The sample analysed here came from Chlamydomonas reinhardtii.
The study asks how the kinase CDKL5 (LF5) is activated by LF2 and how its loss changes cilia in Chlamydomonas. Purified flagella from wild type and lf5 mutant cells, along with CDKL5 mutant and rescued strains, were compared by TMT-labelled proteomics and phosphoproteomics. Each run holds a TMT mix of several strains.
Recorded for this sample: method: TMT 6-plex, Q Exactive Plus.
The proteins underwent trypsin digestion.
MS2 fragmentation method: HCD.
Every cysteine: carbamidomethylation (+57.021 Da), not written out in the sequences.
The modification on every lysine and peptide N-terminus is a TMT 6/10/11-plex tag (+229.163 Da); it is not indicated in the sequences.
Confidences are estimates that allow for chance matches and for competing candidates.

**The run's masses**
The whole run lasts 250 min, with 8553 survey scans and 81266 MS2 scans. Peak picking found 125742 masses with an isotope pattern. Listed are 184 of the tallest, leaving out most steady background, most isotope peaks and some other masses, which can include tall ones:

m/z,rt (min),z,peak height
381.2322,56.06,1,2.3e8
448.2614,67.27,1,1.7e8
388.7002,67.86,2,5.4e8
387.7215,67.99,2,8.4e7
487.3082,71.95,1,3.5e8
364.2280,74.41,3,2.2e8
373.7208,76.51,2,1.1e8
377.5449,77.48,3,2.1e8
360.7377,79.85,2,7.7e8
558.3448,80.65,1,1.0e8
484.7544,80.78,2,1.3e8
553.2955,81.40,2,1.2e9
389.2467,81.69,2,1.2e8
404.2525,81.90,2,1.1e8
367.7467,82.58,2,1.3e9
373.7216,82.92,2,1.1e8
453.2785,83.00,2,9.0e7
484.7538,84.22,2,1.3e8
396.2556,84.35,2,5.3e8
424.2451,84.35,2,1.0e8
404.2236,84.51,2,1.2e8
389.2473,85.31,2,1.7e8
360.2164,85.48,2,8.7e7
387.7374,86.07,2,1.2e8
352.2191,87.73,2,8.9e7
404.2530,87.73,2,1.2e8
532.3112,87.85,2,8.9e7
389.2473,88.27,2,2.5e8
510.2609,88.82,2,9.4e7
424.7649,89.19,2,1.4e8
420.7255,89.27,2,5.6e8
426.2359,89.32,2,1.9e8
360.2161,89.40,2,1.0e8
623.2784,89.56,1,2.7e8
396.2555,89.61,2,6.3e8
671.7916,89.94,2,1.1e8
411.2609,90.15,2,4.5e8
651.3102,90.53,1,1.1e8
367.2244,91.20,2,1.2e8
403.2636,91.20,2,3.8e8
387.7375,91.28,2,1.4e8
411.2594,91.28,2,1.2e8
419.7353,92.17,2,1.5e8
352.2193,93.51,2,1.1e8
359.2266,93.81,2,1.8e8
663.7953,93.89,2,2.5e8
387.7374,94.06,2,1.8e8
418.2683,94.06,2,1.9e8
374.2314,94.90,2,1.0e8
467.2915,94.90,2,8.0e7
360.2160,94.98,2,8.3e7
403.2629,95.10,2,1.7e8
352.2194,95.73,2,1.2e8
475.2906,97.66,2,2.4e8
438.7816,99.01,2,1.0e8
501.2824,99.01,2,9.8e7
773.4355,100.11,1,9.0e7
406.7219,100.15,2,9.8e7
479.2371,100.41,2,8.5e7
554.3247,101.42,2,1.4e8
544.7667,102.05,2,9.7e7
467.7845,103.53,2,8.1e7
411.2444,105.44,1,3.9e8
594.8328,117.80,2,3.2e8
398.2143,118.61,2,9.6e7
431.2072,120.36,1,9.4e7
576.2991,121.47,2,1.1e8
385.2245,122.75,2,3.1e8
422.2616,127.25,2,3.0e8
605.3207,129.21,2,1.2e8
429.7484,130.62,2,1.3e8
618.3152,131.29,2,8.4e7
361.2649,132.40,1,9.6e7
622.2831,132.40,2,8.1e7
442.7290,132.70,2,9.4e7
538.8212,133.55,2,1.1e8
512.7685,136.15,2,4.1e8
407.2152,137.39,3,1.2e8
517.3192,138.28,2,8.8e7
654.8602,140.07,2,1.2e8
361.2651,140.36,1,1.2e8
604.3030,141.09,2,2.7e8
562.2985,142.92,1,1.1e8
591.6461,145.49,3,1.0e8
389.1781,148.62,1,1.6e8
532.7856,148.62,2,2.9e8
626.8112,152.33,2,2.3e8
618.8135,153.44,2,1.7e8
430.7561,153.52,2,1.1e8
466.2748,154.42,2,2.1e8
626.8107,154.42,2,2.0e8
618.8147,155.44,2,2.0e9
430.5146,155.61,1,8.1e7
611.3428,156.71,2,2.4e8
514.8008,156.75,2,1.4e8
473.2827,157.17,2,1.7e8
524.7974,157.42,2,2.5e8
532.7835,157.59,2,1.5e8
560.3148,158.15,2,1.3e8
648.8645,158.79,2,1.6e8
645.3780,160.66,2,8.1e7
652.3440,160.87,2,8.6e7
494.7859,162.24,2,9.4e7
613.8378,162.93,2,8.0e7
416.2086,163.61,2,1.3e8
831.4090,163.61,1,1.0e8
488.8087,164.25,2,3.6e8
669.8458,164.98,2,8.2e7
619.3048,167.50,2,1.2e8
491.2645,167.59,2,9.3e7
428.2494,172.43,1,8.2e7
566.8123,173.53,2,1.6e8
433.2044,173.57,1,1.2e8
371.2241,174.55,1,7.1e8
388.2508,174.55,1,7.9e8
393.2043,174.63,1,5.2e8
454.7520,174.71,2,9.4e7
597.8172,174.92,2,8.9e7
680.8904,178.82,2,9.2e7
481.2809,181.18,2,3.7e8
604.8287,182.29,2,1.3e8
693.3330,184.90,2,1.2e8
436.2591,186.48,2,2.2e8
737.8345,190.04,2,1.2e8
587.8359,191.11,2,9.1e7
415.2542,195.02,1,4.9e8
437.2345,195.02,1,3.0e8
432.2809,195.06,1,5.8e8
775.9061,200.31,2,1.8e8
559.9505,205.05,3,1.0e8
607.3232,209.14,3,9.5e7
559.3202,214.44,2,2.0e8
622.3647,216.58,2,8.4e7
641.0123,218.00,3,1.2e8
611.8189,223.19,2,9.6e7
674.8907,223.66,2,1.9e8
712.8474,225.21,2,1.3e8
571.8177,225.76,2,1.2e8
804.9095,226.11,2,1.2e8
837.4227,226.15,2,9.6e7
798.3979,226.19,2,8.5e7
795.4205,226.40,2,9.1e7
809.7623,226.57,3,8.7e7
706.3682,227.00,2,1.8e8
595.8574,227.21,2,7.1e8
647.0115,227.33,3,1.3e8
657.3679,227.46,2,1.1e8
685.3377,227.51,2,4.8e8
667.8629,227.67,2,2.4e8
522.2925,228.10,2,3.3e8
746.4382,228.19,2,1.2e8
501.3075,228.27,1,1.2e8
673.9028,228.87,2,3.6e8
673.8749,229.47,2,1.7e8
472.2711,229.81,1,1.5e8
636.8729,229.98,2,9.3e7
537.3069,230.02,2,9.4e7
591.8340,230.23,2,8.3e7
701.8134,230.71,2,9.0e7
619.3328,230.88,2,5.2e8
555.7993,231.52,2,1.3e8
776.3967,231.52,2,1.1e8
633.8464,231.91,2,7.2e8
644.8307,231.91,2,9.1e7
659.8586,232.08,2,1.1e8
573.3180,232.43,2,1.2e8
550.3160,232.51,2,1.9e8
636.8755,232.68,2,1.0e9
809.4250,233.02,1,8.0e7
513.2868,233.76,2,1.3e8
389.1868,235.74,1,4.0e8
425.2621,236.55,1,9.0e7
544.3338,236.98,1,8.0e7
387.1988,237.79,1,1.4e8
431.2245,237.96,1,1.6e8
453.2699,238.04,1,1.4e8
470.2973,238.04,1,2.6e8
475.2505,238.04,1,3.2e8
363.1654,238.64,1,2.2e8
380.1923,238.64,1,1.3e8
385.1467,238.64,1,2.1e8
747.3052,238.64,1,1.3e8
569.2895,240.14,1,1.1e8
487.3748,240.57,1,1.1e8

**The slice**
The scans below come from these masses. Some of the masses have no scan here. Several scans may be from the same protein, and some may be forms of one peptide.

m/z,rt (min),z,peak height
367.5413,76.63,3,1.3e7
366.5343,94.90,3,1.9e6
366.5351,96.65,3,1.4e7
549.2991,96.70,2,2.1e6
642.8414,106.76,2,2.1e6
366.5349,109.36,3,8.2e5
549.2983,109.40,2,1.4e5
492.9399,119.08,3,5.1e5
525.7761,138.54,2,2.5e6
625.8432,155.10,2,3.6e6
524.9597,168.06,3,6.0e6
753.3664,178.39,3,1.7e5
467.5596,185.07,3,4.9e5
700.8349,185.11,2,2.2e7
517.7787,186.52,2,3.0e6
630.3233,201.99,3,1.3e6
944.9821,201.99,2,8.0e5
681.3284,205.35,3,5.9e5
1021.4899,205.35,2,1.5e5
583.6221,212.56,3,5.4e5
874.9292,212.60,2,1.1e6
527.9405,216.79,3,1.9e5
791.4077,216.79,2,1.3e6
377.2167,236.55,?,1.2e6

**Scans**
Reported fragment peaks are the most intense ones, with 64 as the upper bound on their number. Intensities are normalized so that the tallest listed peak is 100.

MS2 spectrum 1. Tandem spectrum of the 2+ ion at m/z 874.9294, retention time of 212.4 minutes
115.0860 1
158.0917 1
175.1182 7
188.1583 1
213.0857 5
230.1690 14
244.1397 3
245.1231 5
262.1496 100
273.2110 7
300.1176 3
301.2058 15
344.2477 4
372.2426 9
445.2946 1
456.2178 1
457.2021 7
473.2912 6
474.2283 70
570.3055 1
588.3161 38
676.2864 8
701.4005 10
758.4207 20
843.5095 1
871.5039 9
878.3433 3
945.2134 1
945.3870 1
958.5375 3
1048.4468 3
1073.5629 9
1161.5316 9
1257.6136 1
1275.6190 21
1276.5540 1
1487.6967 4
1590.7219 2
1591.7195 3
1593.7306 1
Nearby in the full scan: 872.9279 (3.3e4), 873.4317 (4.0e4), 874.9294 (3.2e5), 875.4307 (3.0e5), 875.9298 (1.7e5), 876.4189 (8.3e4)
Peaks accounted for: 158.0917 -> y1-NH3, 175.1182 -> y1, 213.0857 -> internal DP, 230.1690 -> tag ion, 244.1397 -> y2-H2O, 245.1231 -> y2-NH3, 262.1496 -> y2, 273.2110 -> a1, 300.1176 -> internal SDP, 301.2058 -> b1, 344.2477 -> a2, 372.2426 -> b2, 445.2946 -> a3, 456.2178 -> y4-H2O, 457.2021 -> y4-NH3, 473.2912 -> b3, 474.2283 -> y4, 570.3055 -> b4-H2O, 588.3161 -> b4, 676.2864 -> y6, 701.4005 -> b5, 758.4207 -> b6, 843.5095 -> a7, 871.5039 -> b7, 878.3433 -> y8, 958.5375 -> b8, 1048.4468 -> y10, 1073.5629 -> b9, 1161.5316 -> y11, 1257.6136 -> b11-H2O, 1275.6190 -> b11, 1276.5540 -> y12, 1487.6967 -> b13
Peptide: AATDLGISDSDPDSR, probability 0.99
Source protein: VIT domain-containing protein (CHLRE_06g297800v5, A0A2K3DQQ3)

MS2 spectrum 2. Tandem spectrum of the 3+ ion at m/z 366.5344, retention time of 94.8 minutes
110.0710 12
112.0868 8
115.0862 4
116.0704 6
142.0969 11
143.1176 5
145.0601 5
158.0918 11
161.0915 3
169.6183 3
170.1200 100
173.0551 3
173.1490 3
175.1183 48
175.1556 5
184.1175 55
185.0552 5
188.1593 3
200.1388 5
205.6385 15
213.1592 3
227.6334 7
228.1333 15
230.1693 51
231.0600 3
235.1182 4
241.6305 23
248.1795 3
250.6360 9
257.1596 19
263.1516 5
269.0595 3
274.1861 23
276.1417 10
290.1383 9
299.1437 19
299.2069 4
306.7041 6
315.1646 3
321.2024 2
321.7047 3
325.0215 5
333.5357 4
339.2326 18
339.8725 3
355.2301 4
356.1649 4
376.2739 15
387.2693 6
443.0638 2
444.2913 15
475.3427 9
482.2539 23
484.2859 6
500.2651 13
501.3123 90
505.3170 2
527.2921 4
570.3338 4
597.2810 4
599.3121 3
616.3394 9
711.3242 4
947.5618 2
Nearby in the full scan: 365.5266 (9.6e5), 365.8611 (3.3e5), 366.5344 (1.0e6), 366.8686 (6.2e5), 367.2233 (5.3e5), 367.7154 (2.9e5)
Peaks accounted for: 110.0710 -> Imm-H, 112.0868 -> Imm-R-NH3, 145.0601 -> internal DG-CO, 158.0918 -> y1-NH3, 173.0551 -> internal DG, 175.1183 -> y1, 184.1175 -> b1²⁺, 213.1592 -> internal IV, 228.1333 -> internal GGI, 230.1693 -> tag ion, 231.0600 -> internal DD, 241.6305 -> b2²⁺, 257.1596 -> y2-NH3, 274.1861 -> y2, 290.1383 -> b3-H2O²⁺, 299.1437 -> b3²⁺, 339.2326 -> a1, 356.1649 -> b5²⁺, 387.2693 -> y3, 444.2913 -> y4, 482.2539 -> b2, 484.2859 -> y5-NH3, 501.3123 -> y5, 597.2810 -> b3, 599.3121 -> y6-NH3, 616.3394 -> y6, 711.3242 -> b5
Peptide: HDDGGIVR, probability 0.99
Source protein: Intraflagellar transport protein 144 (IFT144, A9XPA7)

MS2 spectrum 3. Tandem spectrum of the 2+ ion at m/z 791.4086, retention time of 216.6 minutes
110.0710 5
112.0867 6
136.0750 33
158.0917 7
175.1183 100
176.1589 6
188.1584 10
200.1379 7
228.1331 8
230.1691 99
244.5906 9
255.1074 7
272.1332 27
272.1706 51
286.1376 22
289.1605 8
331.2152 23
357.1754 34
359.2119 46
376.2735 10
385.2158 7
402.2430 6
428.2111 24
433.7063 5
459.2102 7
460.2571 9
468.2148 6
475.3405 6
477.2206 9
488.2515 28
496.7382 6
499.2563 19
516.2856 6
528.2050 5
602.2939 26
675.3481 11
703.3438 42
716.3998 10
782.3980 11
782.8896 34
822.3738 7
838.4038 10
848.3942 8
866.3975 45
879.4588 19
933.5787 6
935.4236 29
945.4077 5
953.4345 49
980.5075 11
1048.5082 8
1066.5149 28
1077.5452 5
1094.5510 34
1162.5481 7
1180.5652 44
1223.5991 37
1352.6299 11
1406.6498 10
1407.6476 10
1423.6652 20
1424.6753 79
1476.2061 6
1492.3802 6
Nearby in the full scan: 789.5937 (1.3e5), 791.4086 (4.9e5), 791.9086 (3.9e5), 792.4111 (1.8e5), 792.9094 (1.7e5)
Peaks accounted for: 112.0867 -> Imm-R-NH3, 136.0750 -> Imm-Y, 158.0917 -> y1-NH3, 175.1183 -> y1, 200.1379 -> internal LN-CO, 228.1331 -> internal LN, 230.1691 -> tag ion, 272.1332 -> y2-NH3, 289.1605 -> y2, 331.2152 -> a1, 359.2119 -> b1, 385.2158 -> y3-NH3, 402.2430 -> y3, 460.2571 -> a2, 488.2515 -> b2, 499.2563 -> y4-NH3, 516.2856 -> y4, 602.2939 -> b3, 675.3481 -> a4, 703.3438 -> b4, 716.3998 -> y6, 782.3980 -> parent-H2O²⁺, 782.8896 -> parent-NH3²⁺, 838.4038 -> a5, 848.3942 -> b5-H2O, 866.3975 -> b5, 879.4588 -> y7, 935.4236 -> b6-H2O, 953.4345 -> b6, 980.5075 -> y8, 1048.5082 -> b7-H2O, 1066.5149 -> b7, 1094.5510 -> y9, 1162.5481 -> b8-H2O, 1180.5652 -> b8, 1223.5991 -> y10
Peptide: EENTYSLNINR, probability 0.99
Source protein: Intraflagellar transport protein 144 (IFT144, A9XPA7)

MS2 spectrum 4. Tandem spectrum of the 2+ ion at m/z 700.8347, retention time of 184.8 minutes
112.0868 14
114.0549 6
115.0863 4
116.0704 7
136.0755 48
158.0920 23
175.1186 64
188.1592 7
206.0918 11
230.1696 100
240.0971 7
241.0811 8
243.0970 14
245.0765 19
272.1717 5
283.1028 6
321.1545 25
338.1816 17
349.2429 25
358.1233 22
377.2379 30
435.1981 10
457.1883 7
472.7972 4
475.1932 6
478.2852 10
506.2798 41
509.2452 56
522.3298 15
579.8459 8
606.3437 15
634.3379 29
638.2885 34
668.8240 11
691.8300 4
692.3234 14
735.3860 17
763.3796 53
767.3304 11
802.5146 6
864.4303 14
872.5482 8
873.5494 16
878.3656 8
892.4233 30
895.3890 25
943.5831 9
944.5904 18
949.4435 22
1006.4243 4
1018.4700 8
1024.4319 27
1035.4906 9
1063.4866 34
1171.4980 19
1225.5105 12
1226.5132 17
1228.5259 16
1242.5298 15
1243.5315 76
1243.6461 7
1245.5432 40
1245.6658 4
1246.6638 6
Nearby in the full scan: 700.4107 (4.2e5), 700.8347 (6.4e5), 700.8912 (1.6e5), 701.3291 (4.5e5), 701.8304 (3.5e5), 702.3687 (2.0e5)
Peaks accounted for: 112.0868 -> Imm-R-NH3, 136.0755 -> Imm-Y, 158.0920 -> y1-NH3, 175.1186 -> y1, 230.1696 -> tag ion, 321.1545 -> y2-NH3, 338.1816 -> y2, 349.2429 -> a1, 377.2379 -> b1, 435.1981 -> y3-NH3, 478.2852 -> a2, 506.2798 -> b2, 509.2452 -> y4, 606.3437 -> a3, 634.3379 -> b3, 638.2885 -> y5, 691.8300 -> parent-H2O²⁺, 692.3234 -> parent-NH3²⁺, 735.3860 -> a4, 763.3796 -> b4, 767.3304 -> y6, 864.4303 -> a5, 878.3656 -> y7-NH3, 892.4233 -> b5, 895.3890 -> y7, 949.4435 -> b6, 1006.4243 -> y8-H2O, 1024.4319 -> y8, 1035.4906 -> a7, 1063.4866 -> b7
Peptide: FEQEEGNYR, probability 0.99
Source protein: Intraflagellar transport protein 144 (IFT144, A9XPA7)

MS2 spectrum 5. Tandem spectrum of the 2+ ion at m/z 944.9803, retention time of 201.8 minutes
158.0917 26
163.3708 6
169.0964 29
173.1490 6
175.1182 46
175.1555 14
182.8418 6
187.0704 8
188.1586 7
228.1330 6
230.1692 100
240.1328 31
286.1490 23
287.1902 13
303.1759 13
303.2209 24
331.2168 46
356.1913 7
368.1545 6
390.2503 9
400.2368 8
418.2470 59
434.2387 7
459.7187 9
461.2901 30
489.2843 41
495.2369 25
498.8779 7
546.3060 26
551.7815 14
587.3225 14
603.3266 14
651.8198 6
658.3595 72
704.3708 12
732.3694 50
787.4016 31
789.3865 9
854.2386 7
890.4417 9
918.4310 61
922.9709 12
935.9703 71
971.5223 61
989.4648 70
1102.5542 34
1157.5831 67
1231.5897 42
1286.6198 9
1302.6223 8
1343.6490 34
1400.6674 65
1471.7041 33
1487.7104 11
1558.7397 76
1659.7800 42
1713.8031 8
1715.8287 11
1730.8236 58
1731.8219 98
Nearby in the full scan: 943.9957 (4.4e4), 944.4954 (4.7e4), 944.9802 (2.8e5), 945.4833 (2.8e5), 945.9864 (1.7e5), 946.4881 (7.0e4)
Peaks accounted for: 158.0917 -> y1-NH3, 175.1182 -> y1, 187.0704 -> internal GE, 228.1330 -> internal GAV, 230.1692 -> tag ion, 286.1490 -> y3-NH3, 303.1759 -> y3, 303.2209 -> a1, 331.2168 -> b1, 390.2503 -> a2, 400.2368 -> b2-H2O, 418.2470 -> b2, 461.2901 -> a3, 489.2843 -> b3, 546.3060 -> b4, 587.3225 -> y7, 603.3266 -> b5, 658.3595 -> y8, 704.3708 -> a6, 732.3694 -> b6, 787.4016 -> y9, 789.3865 -> b7, 890.4417 -> a8, 918.4310 -> b8, 935.9703 -> parent-H2O²⁺, 971.5223 -> y11, 989.4648 -> b9, 1102.5542 -> b10, 1157.5831 -> y13, 1231.5897 -> b11, 1286.6198 -> y14, 1302.6223 -> b12, 1343.6490 -> y15, 1400.6674 -> y16, 1471.7041 -> y17, 1487.7104 -> b15, 1558.7397 -> y18
Peptide: TSAGGEGEAIEAGGAVAGR, probability 0.99
Source protein: VIT domain-containing protein (CHLRE_06g297800v5, A0A2K3DQQ3)

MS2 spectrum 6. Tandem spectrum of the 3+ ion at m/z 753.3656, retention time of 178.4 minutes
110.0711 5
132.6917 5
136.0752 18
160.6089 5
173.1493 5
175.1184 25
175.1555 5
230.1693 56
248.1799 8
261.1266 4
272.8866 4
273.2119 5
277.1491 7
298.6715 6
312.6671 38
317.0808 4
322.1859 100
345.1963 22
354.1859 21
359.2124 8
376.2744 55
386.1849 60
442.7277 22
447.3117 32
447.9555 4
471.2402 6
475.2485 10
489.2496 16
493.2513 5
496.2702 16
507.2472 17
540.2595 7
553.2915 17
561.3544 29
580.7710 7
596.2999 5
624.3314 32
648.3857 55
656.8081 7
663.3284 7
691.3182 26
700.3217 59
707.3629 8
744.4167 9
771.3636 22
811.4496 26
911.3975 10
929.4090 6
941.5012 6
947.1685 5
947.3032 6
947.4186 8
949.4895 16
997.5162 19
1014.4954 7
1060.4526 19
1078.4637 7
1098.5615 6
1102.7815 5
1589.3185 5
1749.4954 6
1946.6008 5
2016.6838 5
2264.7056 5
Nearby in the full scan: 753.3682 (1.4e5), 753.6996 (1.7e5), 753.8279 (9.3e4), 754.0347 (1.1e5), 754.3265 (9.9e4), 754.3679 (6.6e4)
Peaks accounted for: 110.0711 -> Imm-H, 136.0752 -> Imm-Y, 230.1693 -> tag ion, 261.1266 -> internal M(ox)L, 277.1491 -> b3²⁺, 312.6671 -> b4²⁺, 359.2124 -> b1, 376.2744 -> y1, 386.1849 -> b5²⁺, 442.7277 -> b6²⁺, 447.3117 -> y2, 496.2702 -> b2, 507.2472 -> b7²⁺, 553.2915 -> b3, 561.3544 -> y3, 580.7710 -> b8²⁺, 624.3314 -> b4, 648.3857 -> y4, 707.3629 -> b5-CH4SO, 771.3636 -> b5, 811.4496 -> y5, 949.4895 -> b7-CH4SO, 997.5162 -> y7, 1098.5615 -> y8
Peptide: EHGAM(ox)LEM(ox)TGEYSNAK, probability 0.99
Source protein: Intraflagellar transport protein 144 (IFT144, A9XPA7)

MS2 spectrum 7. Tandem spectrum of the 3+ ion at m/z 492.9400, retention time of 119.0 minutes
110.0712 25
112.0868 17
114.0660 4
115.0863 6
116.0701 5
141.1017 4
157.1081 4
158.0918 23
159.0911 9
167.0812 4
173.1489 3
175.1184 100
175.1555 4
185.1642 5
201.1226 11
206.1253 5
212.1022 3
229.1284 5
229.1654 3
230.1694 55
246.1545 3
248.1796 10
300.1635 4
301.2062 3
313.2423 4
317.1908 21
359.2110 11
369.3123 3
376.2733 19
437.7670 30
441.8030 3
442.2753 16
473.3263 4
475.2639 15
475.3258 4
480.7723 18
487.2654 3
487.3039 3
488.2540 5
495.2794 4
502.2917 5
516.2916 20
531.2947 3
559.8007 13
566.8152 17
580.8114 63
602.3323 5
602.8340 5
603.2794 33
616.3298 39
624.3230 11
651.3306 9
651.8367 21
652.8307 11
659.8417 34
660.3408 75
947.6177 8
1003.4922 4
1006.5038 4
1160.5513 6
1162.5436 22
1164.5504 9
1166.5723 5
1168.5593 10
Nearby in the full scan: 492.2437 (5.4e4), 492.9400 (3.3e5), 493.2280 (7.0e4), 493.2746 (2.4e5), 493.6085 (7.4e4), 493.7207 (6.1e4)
Peaks accounted for: 112.0868 -> Imm-R-NH3, 157.1081 -> y1-H2O, 158.0918 -> y1-NH3, 175.1184 -> y1, 229.1284 -> y2-NH3, 230.1694 -> tag ion, 246.1545 -> y2, 300.1635 -> y3-NH3, 317.1908 -> y3, 359.2110 -> b1, 437.7670 -> y6²⁺, 480.7723 -> b4²⁺, 487.2654 -> parent-NH3³⁺, 488.2540 -> b2, 495.2794 -> y7²⁺, 516.2916 -> b5²⁺, 559.8007 -> y8²⁺, 580.8114 -> b6²⁺, 602.3323 -> internal EDK, 603.2794 -> b3, 616.3298 -> b7²⁺
Peptide: EEDKAEAAR, probability 0.99
Source protein: VIT domain-containing protein (CHLRE_06g297800v5, A0A2K3DQQ3)

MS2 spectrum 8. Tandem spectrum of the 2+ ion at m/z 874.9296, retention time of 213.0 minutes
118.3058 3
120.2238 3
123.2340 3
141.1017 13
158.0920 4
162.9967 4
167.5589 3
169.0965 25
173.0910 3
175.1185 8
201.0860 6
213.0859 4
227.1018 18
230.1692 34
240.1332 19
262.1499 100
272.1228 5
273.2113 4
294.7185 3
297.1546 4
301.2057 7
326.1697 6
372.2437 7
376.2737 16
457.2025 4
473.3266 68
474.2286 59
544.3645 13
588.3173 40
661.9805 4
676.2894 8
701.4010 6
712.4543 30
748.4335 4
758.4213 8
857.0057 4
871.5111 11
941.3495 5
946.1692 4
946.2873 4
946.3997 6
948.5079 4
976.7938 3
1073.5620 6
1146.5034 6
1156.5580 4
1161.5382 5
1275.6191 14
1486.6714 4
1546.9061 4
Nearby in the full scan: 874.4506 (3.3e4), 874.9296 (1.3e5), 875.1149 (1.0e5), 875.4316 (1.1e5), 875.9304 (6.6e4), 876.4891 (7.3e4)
The same precursor as scan 1. Shared peaks include that scan's b7, b9, b11, y1, y2, y4, y6 and y11.
Peaks accounted for: 158.0920 -> y1-NH3, 173.0910 -> internal AT, 175.1185 -> y1, 213.0859 -> internal DP, 230.1692 -> tag ion, 262.1499 -> y2, 273.2113 -> a1, 301.2057 -> b1, 372.2437 -> b2, 457.2025 -> y4-NH3, 474.2286 -> y4, 588.3173 -> b4, 676.2894 -> y6, 701.4010 -> b5, 758.4213 -> b6, 871.5111 -> b7, 1073.5620 -> b9, 1161.5382 -> y11, 1275.6191 -> b11
Peptide: AATDLGISDSDPDSR, probability 0.99
Source protein: VIT domain-containing protein (CHLRE_06g297800v5, A0A2K3DQQ3)

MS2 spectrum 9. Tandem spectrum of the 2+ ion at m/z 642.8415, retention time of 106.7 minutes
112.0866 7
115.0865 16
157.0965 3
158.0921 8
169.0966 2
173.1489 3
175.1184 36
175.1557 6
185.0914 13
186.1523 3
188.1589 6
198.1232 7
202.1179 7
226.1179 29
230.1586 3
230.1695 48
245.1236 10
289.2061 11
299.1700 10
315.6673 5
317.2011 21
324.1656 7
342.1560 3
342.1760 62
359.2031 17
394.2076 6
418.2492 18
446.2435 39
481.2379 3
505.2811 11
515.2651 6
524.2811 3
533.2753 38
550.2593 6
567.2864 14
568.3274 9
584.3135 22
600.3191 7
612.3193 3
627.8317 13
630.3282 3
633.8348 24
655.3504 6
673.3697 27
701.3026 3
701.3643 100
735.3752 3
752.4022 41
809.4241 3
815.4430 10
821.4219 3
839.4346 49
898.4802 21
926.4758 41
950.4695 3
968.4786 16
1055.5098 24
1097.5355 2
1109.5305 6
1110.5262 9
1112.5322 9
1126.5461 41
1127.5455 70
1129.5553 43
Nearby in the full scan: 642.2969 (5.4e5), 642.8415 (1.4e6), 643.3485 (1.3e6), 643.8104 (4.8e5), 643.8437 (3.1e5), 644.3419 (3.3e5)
Peaks accounted for: 112.0866 -> Imm-R-NH3, 157.0965 -> internal SP-CO, 158.0921 -> y1-NH3, 169.0966 -> internal PA, 175.1184 -> y1, 185.0914 -> internal SP, 198.1232 -> internal PQ-CO, 226.1179 -> internal PQ, 230.1695 -> tag ion, 245.1236 -> y2-NH3, 289.2061 -> a1, 317.2011 -> b1, 342.1760 -> y3-NH3, 359.2031 -> y3, 394.2076 -> internal PAPQ, 418.2492 -> a2, 446.2435 -> b2, 505.2811 -> a3, 515.2651 -> b3-H2O, 533.2753 -> b3, 567.2864 -> y5-NH3, 584.3135 -> y5, 612.3193 -> b4-H2O, 630.3282 -> b4, 633.8348 -> parent-H2O²⁺, 655.3504 -> y6, 673.3697 -> a5, 701.3643 -> b5, 735.3752 -> y7-NH3, 752.4022 -> y7, 821.4219 -> y8-H2O, 839.4346 -> y8, 898.4802 -> a7, 926.4758 -> b7, 950.4695 -> y9-H2O, 968.4786 -> y9
Peptide: SESPAPQPSR, probability 0.99
Source protein: VIT domain-containing protein (CHLRE_06g297800v5, A0A2K3DQQ3)

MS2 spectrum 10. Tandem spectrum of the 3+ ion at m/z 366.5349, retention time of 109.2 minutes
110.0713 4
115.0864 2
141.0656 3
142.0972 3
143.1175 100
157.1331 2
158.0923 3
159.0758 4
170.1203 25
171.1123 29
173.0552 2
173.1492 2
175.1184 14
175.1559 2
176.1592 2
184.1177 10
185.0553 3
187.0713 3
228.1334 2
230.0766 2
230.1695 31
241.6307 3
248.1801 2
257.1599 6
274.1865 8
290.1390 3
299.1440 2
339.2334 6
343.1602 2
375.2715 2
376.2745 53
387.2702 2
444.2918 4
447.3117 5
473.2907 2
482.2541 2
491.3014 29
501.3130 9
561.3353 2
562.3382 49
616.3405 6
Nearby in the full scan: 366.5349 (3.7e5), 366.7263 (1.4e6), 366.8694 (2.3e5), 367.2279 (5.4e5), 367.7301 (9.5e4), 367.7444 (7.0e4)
The same precursor as scan 2, but 14 min later. Shared peaks include scan 2's b2²⁺, b3²⁺, y1, y2, y3, y4, y5 and y6.
Peaks accounted for: 110.0713 -> Imm-H, 158.0923 -> y1-NH3, 175.1184 -> y1, 184.1177 -> b1²⁺, 230.1695 -> tag ion, 241.6307 -> b2²⁺, 257.1599 -> y2-NH3, 274.1865 -> y2, 290.1390 -> b3-H2O²⁺, 299.1440 -> b3²⁺, 339.2334 -> a1, 387.2702 -> y3, 444.2918 -> y4, 482.2541 -> b2, 501.3130 -> y5, 616.3405 -> y6
Peptide: HDDGGIVR, probability 0.99
Source protein: Intraflagellar transport protein 144 (IFT144, A9XPA7)

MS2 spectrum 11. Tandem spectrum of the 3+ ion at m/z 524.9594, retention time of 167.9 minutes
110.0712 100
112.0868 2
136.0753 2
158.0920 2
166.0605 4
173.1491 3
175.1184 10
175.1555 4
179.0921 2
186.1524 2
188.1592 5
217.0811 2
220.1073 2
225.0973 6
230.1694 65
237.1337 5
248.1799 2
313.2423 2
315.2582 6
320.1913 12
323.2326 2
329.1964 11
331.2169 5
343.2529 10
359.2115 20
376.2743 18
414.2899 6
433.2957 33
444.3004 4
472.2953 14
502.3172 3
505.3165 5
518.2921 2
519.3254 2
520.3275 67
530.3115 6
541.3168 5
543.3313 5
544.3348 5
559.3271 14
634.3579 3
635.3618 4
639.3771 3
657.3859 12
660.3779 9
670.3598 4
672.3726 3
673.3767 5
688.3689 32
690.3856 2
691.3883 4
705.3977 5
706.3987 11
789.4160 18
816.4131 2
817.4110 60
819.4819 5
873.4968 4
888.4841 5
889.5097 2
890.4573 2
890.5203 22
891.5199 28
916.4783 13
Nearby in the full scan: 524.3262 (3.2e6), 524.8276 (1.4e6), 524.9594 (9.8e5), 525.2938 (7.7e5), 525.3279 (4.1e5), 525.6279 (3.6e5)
Peaks accounted for: 110.0712 -> Imm-H, 217.0811 -> internal SE, 225.0973 -> internal HS, 230.1694 -> tag ion, 237.1337 -> internal VH, 320.1913 -> y4-H2O²⁺, 329.1964 -> y4²⁺, 331.2169 -> a1, 359.2115 -> b1, 376.2743 -> y1, 433.2957 -> y2, 444.3004 -> a2, 472.2953 -> b2, 502.3172 -> y3-H2O, 520.3275 -> y3, 541.3168 -> b3-H2O, 559.3271 -> b3, 639.3771 -> y4-H2O, 657.3859 -> y4, 660.3779 -> a4, 670.3598 -> b4-H2O, 688.3689 -> b4, 789.4160 -> a5, 817.4110 -> b5, 888.4841 -> a6, 916.4783 -> b6
Peptide: EISEEVHSGK, probability 0.99
Source protein: Intraflagellar transport protein 144 (IFT144, A9XPA7)

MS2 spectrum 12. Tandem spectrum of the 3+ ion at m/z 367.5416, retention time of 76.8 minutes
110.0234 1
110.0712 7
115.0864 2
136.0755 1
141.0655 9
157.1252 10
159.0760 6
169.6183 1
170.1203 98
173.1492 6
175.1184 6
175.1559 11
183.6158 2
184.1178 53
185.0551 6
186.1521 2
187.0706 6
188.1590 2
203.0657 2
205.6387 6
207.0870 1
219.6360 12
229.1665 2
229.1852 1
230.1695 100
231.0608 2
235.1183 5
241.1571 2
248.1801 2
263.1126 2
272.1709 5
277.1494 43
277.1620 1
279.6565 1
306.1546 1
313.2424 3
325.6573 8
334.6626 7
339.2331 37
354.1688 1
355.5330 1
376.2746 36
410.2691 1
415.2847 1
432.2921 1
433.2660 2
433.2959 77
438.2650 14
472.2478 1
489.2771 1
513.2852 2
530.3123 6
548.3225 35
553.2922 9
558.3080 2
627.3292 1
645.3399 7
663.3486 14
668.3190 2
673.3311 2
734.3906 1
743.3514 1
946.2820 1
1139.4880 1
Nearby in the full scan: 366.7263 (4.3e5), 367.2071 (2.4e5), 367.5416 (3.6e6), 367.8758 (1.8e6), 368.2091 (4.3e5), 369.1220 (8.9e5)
Peaks accounted for: -
Peptide: unassigned

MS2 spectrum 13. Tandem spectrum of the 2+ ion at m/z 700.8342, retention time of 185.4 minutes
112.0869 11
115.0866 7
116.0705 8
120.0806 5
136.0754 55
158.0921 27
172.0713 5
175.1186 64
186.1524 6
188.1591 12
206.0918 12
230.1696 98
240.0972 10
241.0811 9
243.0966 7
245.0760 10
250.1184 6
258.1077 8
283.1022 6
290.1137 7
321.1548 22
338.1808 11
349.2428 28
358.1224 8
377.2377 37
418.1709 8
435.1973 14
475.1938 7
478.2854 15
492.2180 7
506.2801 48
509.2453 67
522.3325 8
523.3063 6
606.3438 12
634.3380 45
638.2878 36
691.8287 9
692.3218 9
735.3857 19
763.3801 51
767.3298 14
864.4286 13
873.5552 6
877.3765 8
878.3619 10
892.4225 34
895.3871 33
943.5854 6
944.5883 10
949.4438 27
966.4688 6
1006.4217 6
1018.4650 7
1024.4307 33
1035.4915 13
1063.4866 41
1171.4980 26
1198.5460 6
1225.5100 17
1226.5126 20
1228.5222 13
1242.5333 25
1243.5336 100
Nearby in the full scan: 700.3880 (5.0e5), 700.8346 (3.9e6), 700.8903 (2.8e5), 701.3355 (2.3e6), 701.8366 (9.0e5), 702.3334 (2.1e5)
Same precursor as scan 4. The peaks in common include scan 4's b7, y1, y2, y4, y5, y6, y7 and y8.
Peaks accounted for: 112.0869 -> Imm-R-NH3, 120.0806 -> Imm-F, 136.0754 -> Imm-Y, 158.0921 -> y1-NH3, 172.0713 -> internal GN, 175.1186 -> y1, 230.1696 -> tag ion, 240.0972 -> internal EQ-H2O, 258.1077 -> internal EQ, 321.1548 -> y2-NH3, 338.1808 -> y2, 349.2428 -> a1, 377.2377 -> b1, 435.1973 -> y3-NH3, 478.2854 -> a2, 492.2180 -> y4-NH3, 506.2801 -> b2, 509.2453 -> y4, 606.3438 -> a3, 634.3380 -> b3, 638.2878 -> y5, 691.8287 -> parent-H2O²⁺, 692.3218 -> parent-NH3²⁺, 735.3857 -> a4, 763.3801 -> b4, 767.3298 -> y6, 864.4286 -> a5, 877.3765 -> y7-H2O, 878.3619 -> y7-NH3, 892.4225 -> b5, 895.3871 -> y7, 949.4438 -> b6, 1006.4217 -> y8-H2O, 1024.4307 -> y8, 1035.4915 -> a7, 1063.4866 -> b7
Peptide: FEQEEGNYR, probability 0.99
Source protein: Intraflagellar transport protein 144 (IFT144, A9XPA7)

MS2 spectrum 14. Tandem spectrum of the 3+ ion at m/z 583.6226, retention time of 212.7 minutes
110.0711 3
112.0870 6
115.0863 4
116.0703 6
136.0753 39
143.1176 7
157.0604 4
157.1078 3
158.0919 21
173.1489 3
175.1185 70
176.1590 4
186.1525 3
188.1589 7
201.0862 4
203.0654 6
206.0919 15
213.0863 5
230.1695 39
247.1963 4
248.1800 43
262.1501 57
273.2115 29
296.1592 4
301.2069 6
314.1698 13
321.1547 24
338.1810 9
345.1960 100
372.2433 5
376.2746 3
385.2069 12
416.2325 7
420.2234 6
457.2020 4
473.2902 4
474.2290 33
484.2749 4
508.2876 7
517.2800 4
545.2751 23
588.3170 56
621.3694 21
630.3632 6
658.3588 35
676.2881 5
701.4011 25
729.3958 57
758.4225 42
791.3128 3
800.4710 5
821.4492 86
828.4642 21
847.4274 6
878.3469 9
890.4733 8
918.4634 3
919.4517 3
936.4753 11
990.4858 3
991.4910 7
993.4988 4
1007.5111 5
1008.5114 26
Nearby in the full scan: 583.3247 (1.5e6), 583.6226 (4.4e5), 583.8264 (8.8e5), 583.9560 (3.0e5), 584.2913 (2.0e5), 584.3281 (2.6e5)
The same neutral mass as scan 8, in a different charge state and at about the same time. Recurring here: scan 8's b2, b4, b5, b6, y1, y2, y4 and y6.
Peaks accounted for: 112.0870 -> Imm-R-NH3, 157.1078 -> y1-H2O, 158.0919 -> y1-NH3, 175.1185 -> y1, 230.1695 -> tag ion, 262.1501 -> y2, 273.2115 -> a1, 301.2069 -> b1, 372.2433 -> b2, 457.2020 -> y4-NH3, 473.2902 -> b3, 474.2290 -> y4, 588.3170 -> b4, 676.2881 -> y6, 701.4011 -> b5, 758.4225 -> b6, 791.3128 -> y7, 878.3469 -> y8
Peptide: AATDLGISDSDPDSR, probability 0.99
Source protein: VIT domain-containing protein (CHLRE_06g297800v5, A0A2K3DQQ3)

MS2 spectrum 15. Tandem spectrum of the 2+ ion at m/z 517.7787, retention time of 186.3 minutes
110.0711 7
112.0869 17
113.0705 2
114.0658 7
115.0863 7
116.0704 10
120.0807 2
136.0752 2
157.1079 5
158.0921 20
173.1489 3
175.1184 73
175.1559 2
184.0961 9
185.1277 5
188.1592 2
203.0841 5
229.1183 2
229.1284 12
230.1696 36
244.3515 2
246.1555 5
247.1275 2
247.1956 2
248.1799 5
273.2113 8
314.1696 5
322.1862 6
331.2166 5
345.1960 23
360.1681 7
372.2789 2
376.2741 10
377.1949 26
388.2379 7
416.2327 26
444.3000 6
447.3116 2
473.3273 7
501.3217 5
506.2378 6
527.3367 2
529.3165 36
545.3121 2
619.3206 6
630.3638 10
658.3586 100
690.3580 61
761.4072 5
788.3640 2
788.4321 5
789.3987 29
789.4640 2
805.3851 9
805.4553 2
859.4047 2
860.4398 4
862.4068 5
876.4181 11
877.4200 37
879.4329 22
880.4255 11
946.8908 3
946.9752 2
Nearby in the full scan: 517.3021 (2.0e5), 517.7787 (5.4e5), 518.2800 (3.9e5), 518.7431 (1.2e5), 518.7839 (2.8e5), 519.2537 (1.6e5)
Peaks accounted for: 112.0869 -> Imm-R-NH3, 157.1079 -> y1-H2O, 158.0921 -> y1-NH3, 175.1184 -> y1, 185.1277 -> internal AL, 203.0841 -> internal MA, 229.1284 -> y2-NH3, 230.1696 -> tag ion, 246.1555 -> y2, 314.1696 -> internal ALE, 345.1960 -> b1, 360.1681 -> y3-NH3, 377.1949 -> y3, 388.2379 -> a2, 416.2327 -> b2, 501.3217 -> a3, 506.2378 -> y4, 529.3165 -> b3, 619.3206 -> y5, 630.3638 -> a4, 658.3586 -> b4, 690.3580 -> y6, 761.4072 -> a5, 789.3987 -> b5, 860.4398 -> b6
Peptide: DALEMAR, probability 0.99
Source protein: Intraflagellar transport protein 144 (IFT144, A9XPA7)

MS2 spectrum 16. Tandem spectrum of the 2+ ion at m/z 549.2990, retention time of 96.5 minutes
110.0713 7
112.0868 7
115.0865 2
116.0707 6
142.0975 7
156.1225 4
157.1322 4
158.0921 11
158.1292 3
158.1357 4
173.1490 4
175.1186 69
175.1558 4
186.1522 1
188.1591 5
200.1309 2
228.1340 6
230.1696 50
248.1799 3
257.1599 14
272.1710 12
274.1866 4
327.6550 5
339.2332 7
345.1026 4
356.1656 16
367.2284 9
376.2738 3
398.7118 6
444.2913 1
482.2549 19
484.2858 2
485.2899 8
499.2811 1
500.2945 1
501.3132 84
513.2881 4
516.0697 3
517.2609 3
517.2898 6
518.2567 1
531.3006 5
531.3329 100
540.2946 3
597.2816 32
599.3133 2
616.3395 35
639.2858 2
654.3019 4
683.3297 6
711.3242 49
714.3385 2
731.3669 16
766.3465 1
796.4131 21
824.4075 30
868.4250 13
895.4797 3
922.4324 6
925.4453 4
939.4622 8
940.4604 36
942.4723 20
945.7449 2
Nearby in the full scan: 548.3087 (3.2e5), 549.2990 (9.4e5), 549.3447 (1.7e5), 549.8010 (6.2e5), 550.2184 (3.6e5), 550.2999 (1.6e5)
Same neutral mass as scan 10, at another charge, but 13 min earlier. Recurring here: scan 10's b2, y1, y2, y4, y5 and y6.
Peaks accounted for: 110.0713 -> Imm-H, 112.0868 -> Imm-R-NH3, 158.0921 -> y1-NH3, 175.1186 -> y1, 228.1340 -> internal GGI, 230.1696 -> tag ion, 257.1599 -> y2-NH3, 274.1866 -> y2, 327.6550 -> b4²⁺, 339.2332 -> a1, 345.1026 -> internal DDGG, 356.1656 -> b5²⁺, 367.2284 -> b1, 444.2913 -> y4, 482.2549 -> b2, 484.2858 -> y5-NH3, 501.3132 -> y5, 540.2946 -> parent-H2O²⁺, 597.2816 -> b3, 599.3133 -> y6-NH3, 616.3395 -> y6, 654.3019 -> b4, 683.3297 -> a5, 711.3242 -> b5, 714.3385 -> y7-NH3, 731.3669 -> y7, 796.4131 -> a6, 824.4075 -> b6
Peptide: HDDGGIVR, probability 0.99
Source protein: Intraflagellar transport protein 144 (IFT144, A9XPA7)

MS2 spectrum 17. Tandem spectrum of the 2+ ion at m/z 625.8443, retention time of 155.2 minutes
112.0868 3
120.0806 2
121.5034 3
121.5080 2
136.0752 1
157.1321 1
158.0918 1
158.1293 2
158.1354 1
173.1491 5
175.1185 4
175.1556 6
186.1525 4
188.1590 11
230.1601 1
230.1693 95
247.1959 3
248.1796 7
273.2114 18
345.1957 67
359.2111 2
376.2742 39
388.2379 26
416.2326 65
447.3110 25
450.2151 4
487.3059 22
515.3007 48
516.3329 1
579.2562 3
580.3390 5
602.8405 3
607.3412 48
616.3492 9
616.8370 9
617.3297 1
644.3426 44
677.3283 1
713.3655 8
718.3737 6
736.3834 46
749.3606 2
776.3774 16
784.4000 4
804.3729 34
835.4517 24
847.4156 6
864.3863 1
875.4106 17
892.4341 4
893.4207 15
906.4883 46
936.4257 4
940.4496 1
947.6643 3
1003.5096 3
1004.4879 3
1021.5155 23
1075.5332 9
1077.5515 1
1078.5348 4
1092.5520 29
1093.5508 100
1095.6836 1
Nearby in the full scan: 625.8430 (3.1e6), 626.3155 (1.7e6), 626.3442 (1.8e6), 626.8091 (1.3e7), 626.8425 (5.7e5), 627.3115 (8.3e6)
Peaks accounted for: 230.1693 -> tag ion, 345.1957 -> b1, 376.2742 -> y1, 388.2379 -> a2, 416.2326 -> b2, 447.3110 -> y2, 487.3059 -> a3, 515.3007 -> b3, 607.3412 -> y3, 616.3492 -> a4, 616.8370 -> parent-H2O²⁺, 617.3297 -> parent-NH3²⁺, 644.3426 -> b4, 718.3737 -> y4-H2O, 736.3834 -> y4, 776.3774 -> a5, 804.3729 -> b5, 835.4517 -> y5, 847.4156 -> a6, 875.4106 -> b6, 906.4883 -> y6
Peptide: DAVECAK, probability 0.99
Source protein: Intraflagellar transport protein 144 (IFT144, A9XPA7)

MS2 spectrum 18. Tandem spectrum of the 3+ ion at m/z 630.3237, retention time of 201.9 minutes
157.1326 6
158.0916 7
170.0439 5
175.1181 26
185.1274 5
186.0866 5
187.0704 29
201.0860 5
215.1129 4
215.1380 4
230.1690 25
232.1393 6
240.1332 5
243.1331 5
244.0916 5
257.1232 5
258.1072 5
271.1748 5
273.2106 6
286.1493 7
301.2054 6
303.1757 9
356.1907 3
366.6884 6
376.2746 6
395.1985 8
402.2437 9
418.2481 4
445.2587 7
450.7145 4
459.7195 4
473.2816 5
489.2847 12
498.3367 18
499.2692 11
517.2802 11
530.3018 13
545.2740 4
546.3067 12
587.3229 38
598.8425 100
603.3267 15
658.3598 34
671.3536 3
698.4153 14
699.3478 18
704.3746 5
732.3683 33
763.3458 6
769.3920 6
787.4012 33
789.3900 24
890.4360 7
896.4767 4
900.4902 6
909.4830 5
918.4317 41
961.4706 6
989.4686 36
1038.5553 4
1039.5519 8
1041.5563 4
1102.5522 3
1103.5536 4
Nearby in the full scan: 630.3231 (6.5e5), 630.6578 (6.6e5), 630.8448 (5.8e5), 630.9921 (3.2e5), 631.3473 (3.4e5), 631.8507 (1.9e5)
The same neutral mass as scan 5, at another charge and at about the same time. The peaks in common include scan 5's b8, b9, b10, y1, y3, y7, y8 and y9.
Peaks accounted for: 157.1326 -> internal AI-CO, 158.0916 -> y1-NH3, 175.1181 -> y1, 185.1274 -> internal AI, 186.0866 -> internal AGG, 187.0704 -> internal GE, 201.0860 -> internal EA, 215.1129 -> y2-NH3, 215.1380 -> internal IE-CO, 230.1690 -> tag ion, 232.1393 -> y2, 243.1331 -> internal IE, 244.0916 -> internal GGE, 257.1232 -> internal AGGA, 258.1072 -> internal GEA, 286.1493 -> y3-NH3, 303.1757 -> y3, 402.2437 -> y4, 418.2481 -> b2, 473.2816 -> y5, 489.2847 -> b3, 530.3018 -> y6, 546.3067 -> b4, 587.3229 -> y7, 603.3267 -> b5, 658.3598 -> y8, 704.3746 -> a6, 732.3683 -> b6, 769.3920 -> y9-H2O, 787.4012 -> y9, 789.3900 -> b7, 890.4360 -> a8, 900.4902 -> y10, 918.4317 -> b8, 961.4706 -> a9, 989.4686 -> b9, 1102.5522 -> b10, 1103.5536 -> b10 M+1
Peptide: TSAGGEGEAIEAGGAVAGR, probability 0.99
Source protein: VIT domain-containing protein (CHLRE_06g297800v5, A0A2K3DQQ3)

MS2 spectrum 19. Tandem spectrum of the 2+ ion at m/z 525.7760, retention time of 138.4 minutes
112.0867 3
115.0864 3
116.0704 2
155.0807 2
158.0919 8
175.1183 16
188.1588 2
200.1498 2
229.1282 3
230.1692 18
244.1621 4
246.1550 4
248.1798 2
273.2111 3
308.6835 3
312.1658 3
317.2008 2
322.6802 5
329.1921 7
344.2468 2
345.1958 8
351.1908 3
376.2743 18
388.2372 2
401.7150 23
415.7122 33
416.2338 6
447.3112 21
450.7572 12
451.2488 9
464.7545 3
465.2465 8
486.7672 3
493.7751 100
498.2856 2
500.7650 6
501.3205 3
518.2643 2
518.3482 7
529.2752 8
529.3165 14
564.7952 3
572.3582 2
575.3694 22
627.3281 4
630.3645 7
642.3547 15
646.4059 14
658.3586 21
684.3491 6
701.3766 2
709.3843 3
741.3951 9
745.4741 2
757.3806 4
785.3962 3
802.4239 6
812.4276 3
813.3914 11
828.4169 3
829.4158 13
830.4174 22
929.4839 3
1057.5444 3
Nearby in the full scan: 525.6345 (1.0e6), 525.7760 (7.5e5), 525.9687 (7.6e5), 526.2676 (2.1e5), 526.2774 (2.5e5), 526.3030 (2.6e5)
Against scan 15, the neutral mass is about 15.99 Da heavier. Recurring here: that scan's b1, b2, b3, b4, y1 and y2.
Peaks accounted for: 112.0867 -> Imm-R-NH3, 158.0919 -> y1-NH3, 175.1183 -> y1, 229.1282 -> y2-NH3, 230.1692 -> tag ion, 246.1550 -> y2, 317.2008 -> a1, 329.1921 -> y3-CH4SO, 345.1958 -> b1, 388.2372 -> a2, 416.2338 -> b2, 493.7751 -> parent-CH4SO²⁺, 501.3205 -> a3, 529.3165 -> b3, 630.3645 -> a4, 642.3547 -> y6-CH4SO, 658.3586 -> b4, 741.3951 -> b5-CH4SO, 812.4276 -> b6-CH4SO
Peptide: DALEM(ox)AR, probability 0.99
Source protein: Intraflagellar transport protein 144 (IFT144, A9XPA7)
Looks chimeric with: REEGEVAGAAK, 3+, precursor 525.63. Ions: 376.2743 -> y1, 447.3112 -> y2, 518.3482 -> y3, 575.3694 -> y4, 646.4059 -> y5, 701.3766 -> b4, 745.4741 -> y6, 830.4174 -> b5, 929.4839 -> b6, 1057.5444 -> b8

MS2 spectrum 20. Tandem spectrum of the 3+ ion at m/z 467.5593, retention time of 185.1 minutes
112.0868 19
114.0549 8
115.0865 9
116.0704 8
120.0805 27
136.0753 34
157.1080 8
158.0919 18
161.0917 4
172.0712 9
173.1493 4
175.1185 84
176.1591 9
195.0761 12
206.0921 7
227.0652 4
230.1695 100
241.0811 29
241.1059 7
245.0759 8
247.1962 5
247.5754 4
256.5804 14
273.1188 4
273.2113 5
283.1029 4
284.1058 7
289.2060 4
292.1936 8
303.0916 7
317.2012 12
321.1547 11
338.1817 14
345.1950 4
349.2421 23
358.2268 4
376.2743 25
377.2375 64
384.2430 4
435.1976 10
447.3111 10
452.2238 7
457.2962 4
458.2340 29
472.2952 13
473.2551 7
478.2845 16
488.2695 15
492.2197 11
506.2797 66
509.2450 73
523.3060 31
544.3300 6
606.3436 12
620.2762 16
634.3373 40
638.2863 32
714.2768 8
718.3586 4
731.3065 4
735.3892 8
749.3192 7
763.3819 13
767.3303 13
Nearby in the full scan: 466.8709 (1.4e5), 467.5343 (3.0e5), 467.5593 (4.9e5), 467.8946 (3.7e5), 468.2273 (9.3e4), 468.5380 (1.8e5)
The same neutral mass as scan 4, at another charge and at about the same time. Recurring here: that scan's b2, b3, b4, y1, y2, y4, y5 and y6.
Peaks accounted for: 112.0868 -> Imm-R-NH3, 120.0805 -> Imm-F, 136.0753 -> Imm-Y, 157.1080 -> y1-H2O, 158.0919 -> y1-NH3, 172.0712 -> internal GN, 175.1185 -> y1, 230.1695 -> tag ion, 321.1547 -> y2-NH3, 338.1817 -> y2, 349.2421 -> a1, 377.2375 -> b1, 435.1976 -> y3-NH3, 452.2238 -> y3, 478.2845 -> a2, 488.2695 -> b2-H2O, 492.2197 -> y4-NH3, 506.2797 -> b2, 509.2450 -> y4, 606.3436 -> a3, 620.2762 -> y5-H2O, 634.3373 -> b3, 638.2863 -> y5, 735.3892 -> a4, 749.3192 -> y6-H2O, 763.3819 -> b4, 767.3303 -> y6
Peptide: FEQEEGNYR, probability 0.99
Source protein: Intraflagellar transport protein 144 (IFT144, A9XPA7)

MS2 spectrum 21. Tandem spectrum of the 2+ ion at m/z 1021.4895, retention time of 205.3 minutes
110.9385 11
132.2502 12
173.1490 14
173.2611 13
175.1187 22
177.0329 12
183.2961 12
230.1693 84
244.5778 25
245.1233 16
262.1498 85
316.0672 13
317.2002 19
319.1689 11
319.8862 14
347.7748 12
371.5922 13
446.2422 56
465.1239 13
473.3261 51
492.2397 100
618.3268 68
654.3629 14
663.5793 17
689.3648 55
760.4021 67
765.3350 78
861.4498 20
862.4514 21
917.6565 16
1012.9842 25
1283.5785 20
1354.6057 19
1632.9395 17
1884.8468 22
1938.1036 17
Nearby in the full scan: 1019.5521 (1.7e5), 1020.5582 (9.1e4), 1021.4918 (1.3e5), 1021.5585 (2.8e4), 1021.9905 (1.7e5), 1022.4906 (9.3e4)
Peaks accounted for: 175.1187 -> y1, 230.1693 -> tag ion, 245.1233 -> y2-NH3, 262.1498 -> y2, 317.2002 -> b1, 446.2422 -> b2, 492.2397 -> y4, 618.3268 -> b4, 689.3648 -> b5, 760.4021 -> b6, 765.3350 -> y7, 861.4498 -> b7, 862.4514 -> b7 M+1
Peptide: SEATAATLTSDASDTESR, probability 0.99
Source protein: VIT domain-containing protein (CHLRE_06g297800v5, A0A2K3DQQ3)

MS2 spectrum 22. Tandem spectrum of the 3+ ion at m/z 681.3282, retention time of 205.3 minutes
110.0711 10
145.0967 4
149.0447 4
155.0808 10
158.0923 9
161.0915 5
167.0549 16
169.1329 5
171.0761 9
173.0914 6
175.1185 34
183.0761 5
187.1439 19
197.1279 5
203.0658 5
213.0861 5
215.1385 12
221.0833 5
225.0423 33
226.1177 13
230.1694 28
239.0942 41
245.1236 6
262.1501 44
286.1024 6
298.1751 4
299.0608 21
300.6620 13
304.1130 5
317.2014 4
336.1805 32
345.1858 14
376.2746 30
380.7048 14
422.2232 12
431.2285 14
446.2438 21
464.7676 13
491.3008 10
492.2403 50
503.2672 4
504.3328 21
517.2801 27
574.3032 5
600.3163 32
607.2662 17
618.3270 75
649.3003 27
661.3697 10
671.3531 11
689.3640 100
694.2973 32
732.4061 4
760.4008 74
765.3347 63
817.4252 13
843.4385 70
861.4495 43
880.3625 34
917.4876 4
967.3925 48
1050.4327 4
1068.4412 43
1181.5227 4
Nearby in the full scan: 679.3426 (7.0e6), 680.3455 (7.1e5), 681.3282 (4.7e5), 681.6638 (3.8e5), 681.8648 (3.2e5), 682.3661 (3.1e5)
Same neutral mass as scan 21, at another charge and at about the same time. The peaks in common include that scan's b4, b5, b6, b7, y1, y2, y4 and y7.
Peaks accounted for: 145.0967 -> internal AT-CO, 155.0808 -> internal AT-H2O, 158.0923 -> y1-NH3, 173.0914 -> internal AT, 175.1185 -> y1, 187.1439 -> internal TL-CO, 197.1279 -> internal TL-H2O, 203.0658 -> internal SD, 215.1385 -> internal TL, 230.1694 -> tag ion, 245.1236 -> y2-NH3, 262.1501 -> y2, 286.1024 -> internal TSD-H2O, 304.1130 -> internal TSD, 317.2014 -> b1, 446.2438 -> b2, 492.2403 -> y4, 517.2801 -> b3, 600.3163 -> b4-H2O, 607.2662 -> y5, 618.3270 -> b4, 661.3697 -> a5, 671.3531 -> b5-H2O, 689.3640 -> b5, 694.2973 -> y6, 732.4061 -> a6, 760.4008 -> b6, 765.3347 -> y7, 843.4385 -> b7-H2O, 861.4495 -> b7, 880.3625 -> y8, 967.3925 -> y9, 1050.4327 -> y10-H2O, 1068.4412 -> y10, 1181.5227 -> y11
Peptide: SEATAATLTSDASDTESR, probability 0.99
Source protein: VIT domain-containing protein (CHLRE_06g297800v5, A0A2K3DQQ3)

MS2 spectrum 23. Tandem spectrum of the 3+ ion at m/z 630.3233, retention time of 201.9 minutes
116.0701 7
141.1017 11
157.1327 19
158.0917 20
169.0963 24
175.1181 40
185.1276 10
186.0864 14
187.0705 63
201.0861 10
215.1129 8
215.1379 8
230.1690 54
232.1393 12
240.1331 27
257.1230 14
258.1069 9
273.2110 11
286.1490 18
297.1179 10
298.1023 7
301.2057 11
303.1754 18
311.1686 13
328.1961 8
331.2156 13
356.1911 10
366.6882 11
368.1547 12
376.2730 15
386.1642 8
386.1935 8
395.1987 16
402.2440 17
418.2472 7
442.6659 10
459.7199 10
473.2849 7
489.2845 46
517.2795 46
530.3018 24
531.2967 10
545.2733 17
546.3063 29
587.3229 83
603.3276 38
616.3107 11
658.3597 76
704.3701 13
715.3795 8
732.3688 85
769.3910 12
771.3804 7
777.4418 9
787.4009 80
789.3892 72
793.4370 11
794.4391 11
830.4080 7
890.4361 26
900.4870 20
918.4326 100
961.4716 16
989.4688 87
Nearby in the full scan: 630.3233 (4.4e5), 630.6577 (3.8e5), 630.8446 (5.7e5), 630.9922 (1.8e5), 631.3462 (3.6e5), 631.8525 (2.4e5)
Same precursor as scan 18 and at about the same time. Shared peaks include that scan's y3, y4, y5, y6, y7, y8, y9 and y10.
Peaks accounted for: 157.1327 -> internal AI-CO, 158.0917 -> y1-NH3, 175.1181 -> y1, 185.1276 -> internal AI, 186.0864 -> internal AGG, 187.0705 -> internal GE, 201.0861 -> internal EA, 215.1129 -> y2-NH3, 230.1690 -> tag ion, 232.1393 -> y2, 257.1230 -> internal AGGA, 258.1069 -> internal GEA, 286.1490 -> y3-NH3, 303.1754 -> y3, 331.2156 -> b1, 402.2440 -> y4, 418.2472 -> b2, 473.2849 -> y5, 489.2845 -> b3, 530.3018 -> y6, 546.3063 -> b4, 587.3229 -> y7, 603.3276 -> b5, 658.3597 -> y8, 704.3701 -> a6, 732.3688 -> b6, 769.3910 -> y9-H2O, 771.3804 -> b7-H2O, 787.4009 -> y9, 789.3892 -> b7, 890.4361 -> a8, 900.4870 -> y10, 918.4326 -> b8, 961.4716 -> a9, 989.4688 -> b9
Peptide: TSAGGEGEAIEAGGAVAGR, probability 0.99
Source protein: VIT domain-containing protein (CHLRE_06g297800v5, A0A2K3DQQ3)

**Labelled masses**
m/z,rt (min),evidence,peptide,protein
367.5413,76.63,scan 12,unlabelled,-
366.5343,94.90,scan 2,HDDGGIVR,IFT144
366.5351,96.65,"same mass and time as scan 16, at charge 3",HDDGGIVR,IFT144
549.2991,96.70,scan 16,HDDGGIVR,IFT144
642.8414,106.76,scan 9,SESPAPQPSR,VIT domain-containing protein (A0A2K3DQQ3)
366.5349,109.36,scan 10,HDDGGIVR,IFT144
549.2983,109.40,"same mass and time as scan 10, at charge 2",HDDGGIVR,IFT144
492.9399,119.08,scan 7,EEDKAEAAR,VIT domain-containing protein (A0A2K3DQQ3)
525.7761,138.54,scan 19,DALEM(ox)AR,IFT144
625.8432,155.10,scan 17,DAVECAK,IFT144
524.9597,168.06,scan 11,EISEEVHSGK,IFT144
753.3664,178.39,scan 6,EHGAM(ox)LEM(ox)TGEYSNAK,IFT144
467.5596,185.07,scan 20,FEQEEGNYR,IFT144
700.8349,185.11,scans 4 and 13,FEQEEGNYR,IFT144
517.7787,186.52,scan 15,DALEMAR,IFT144
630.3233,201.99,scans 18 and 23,TSAGGEGEAIEAGGAVAGR,VIT domain-containing protein (A0A2K3DQQ3)
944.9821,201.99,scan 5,TSAGGEGEAIEAGGAVAGR,VIT domain-containing protein (A0A2K3DQQ3)
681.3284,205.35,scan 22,SEATAATLTSDASDTESR,VIT domain-containing protein (A0A2K3DQQ3)
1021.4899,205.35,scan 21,SEATAATLTSDASDTESR,VIT domain-containing protein (A0A2K3DQQ3)
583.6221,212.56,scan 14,AATDLGISDSDPDSR,VIT domain-containing protein (A0A2K3DQQ3)
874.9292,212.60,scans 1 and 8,AATDLGISDSDPDSR,VIT domain-containing protein (A0A2K3DQQ3)
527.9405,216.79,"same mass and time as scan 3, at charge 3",EENTYSLNINR,IFT144
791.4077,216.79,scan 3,EENTYSLNINR,IFT144
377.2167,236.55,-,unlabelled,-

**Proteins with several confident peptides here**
- Scans 1, 5, 7, 8, 9, 14, 18, 21, 22 and 23: 5 peptides of VIT domain-containing protein (CHLRE_06g297800v5, A0A2K3DQQ3). These scans cover residues 1123-1141, 1721-1730, 1779-1793, 1814-1822 and 2327-2344 of its 2699 residues.
- Scans 2, 3, 4, 6, 10, 11, 13, 15, 16, 17, 19 and 20: 7 peptides of Intraflagellar transport protein 144 (IFT144, A9XPA7). These scans cover residues 210-220, 276-285, 525-532, 674-680, 791-806 and 1121-1136 of its 1367 residues.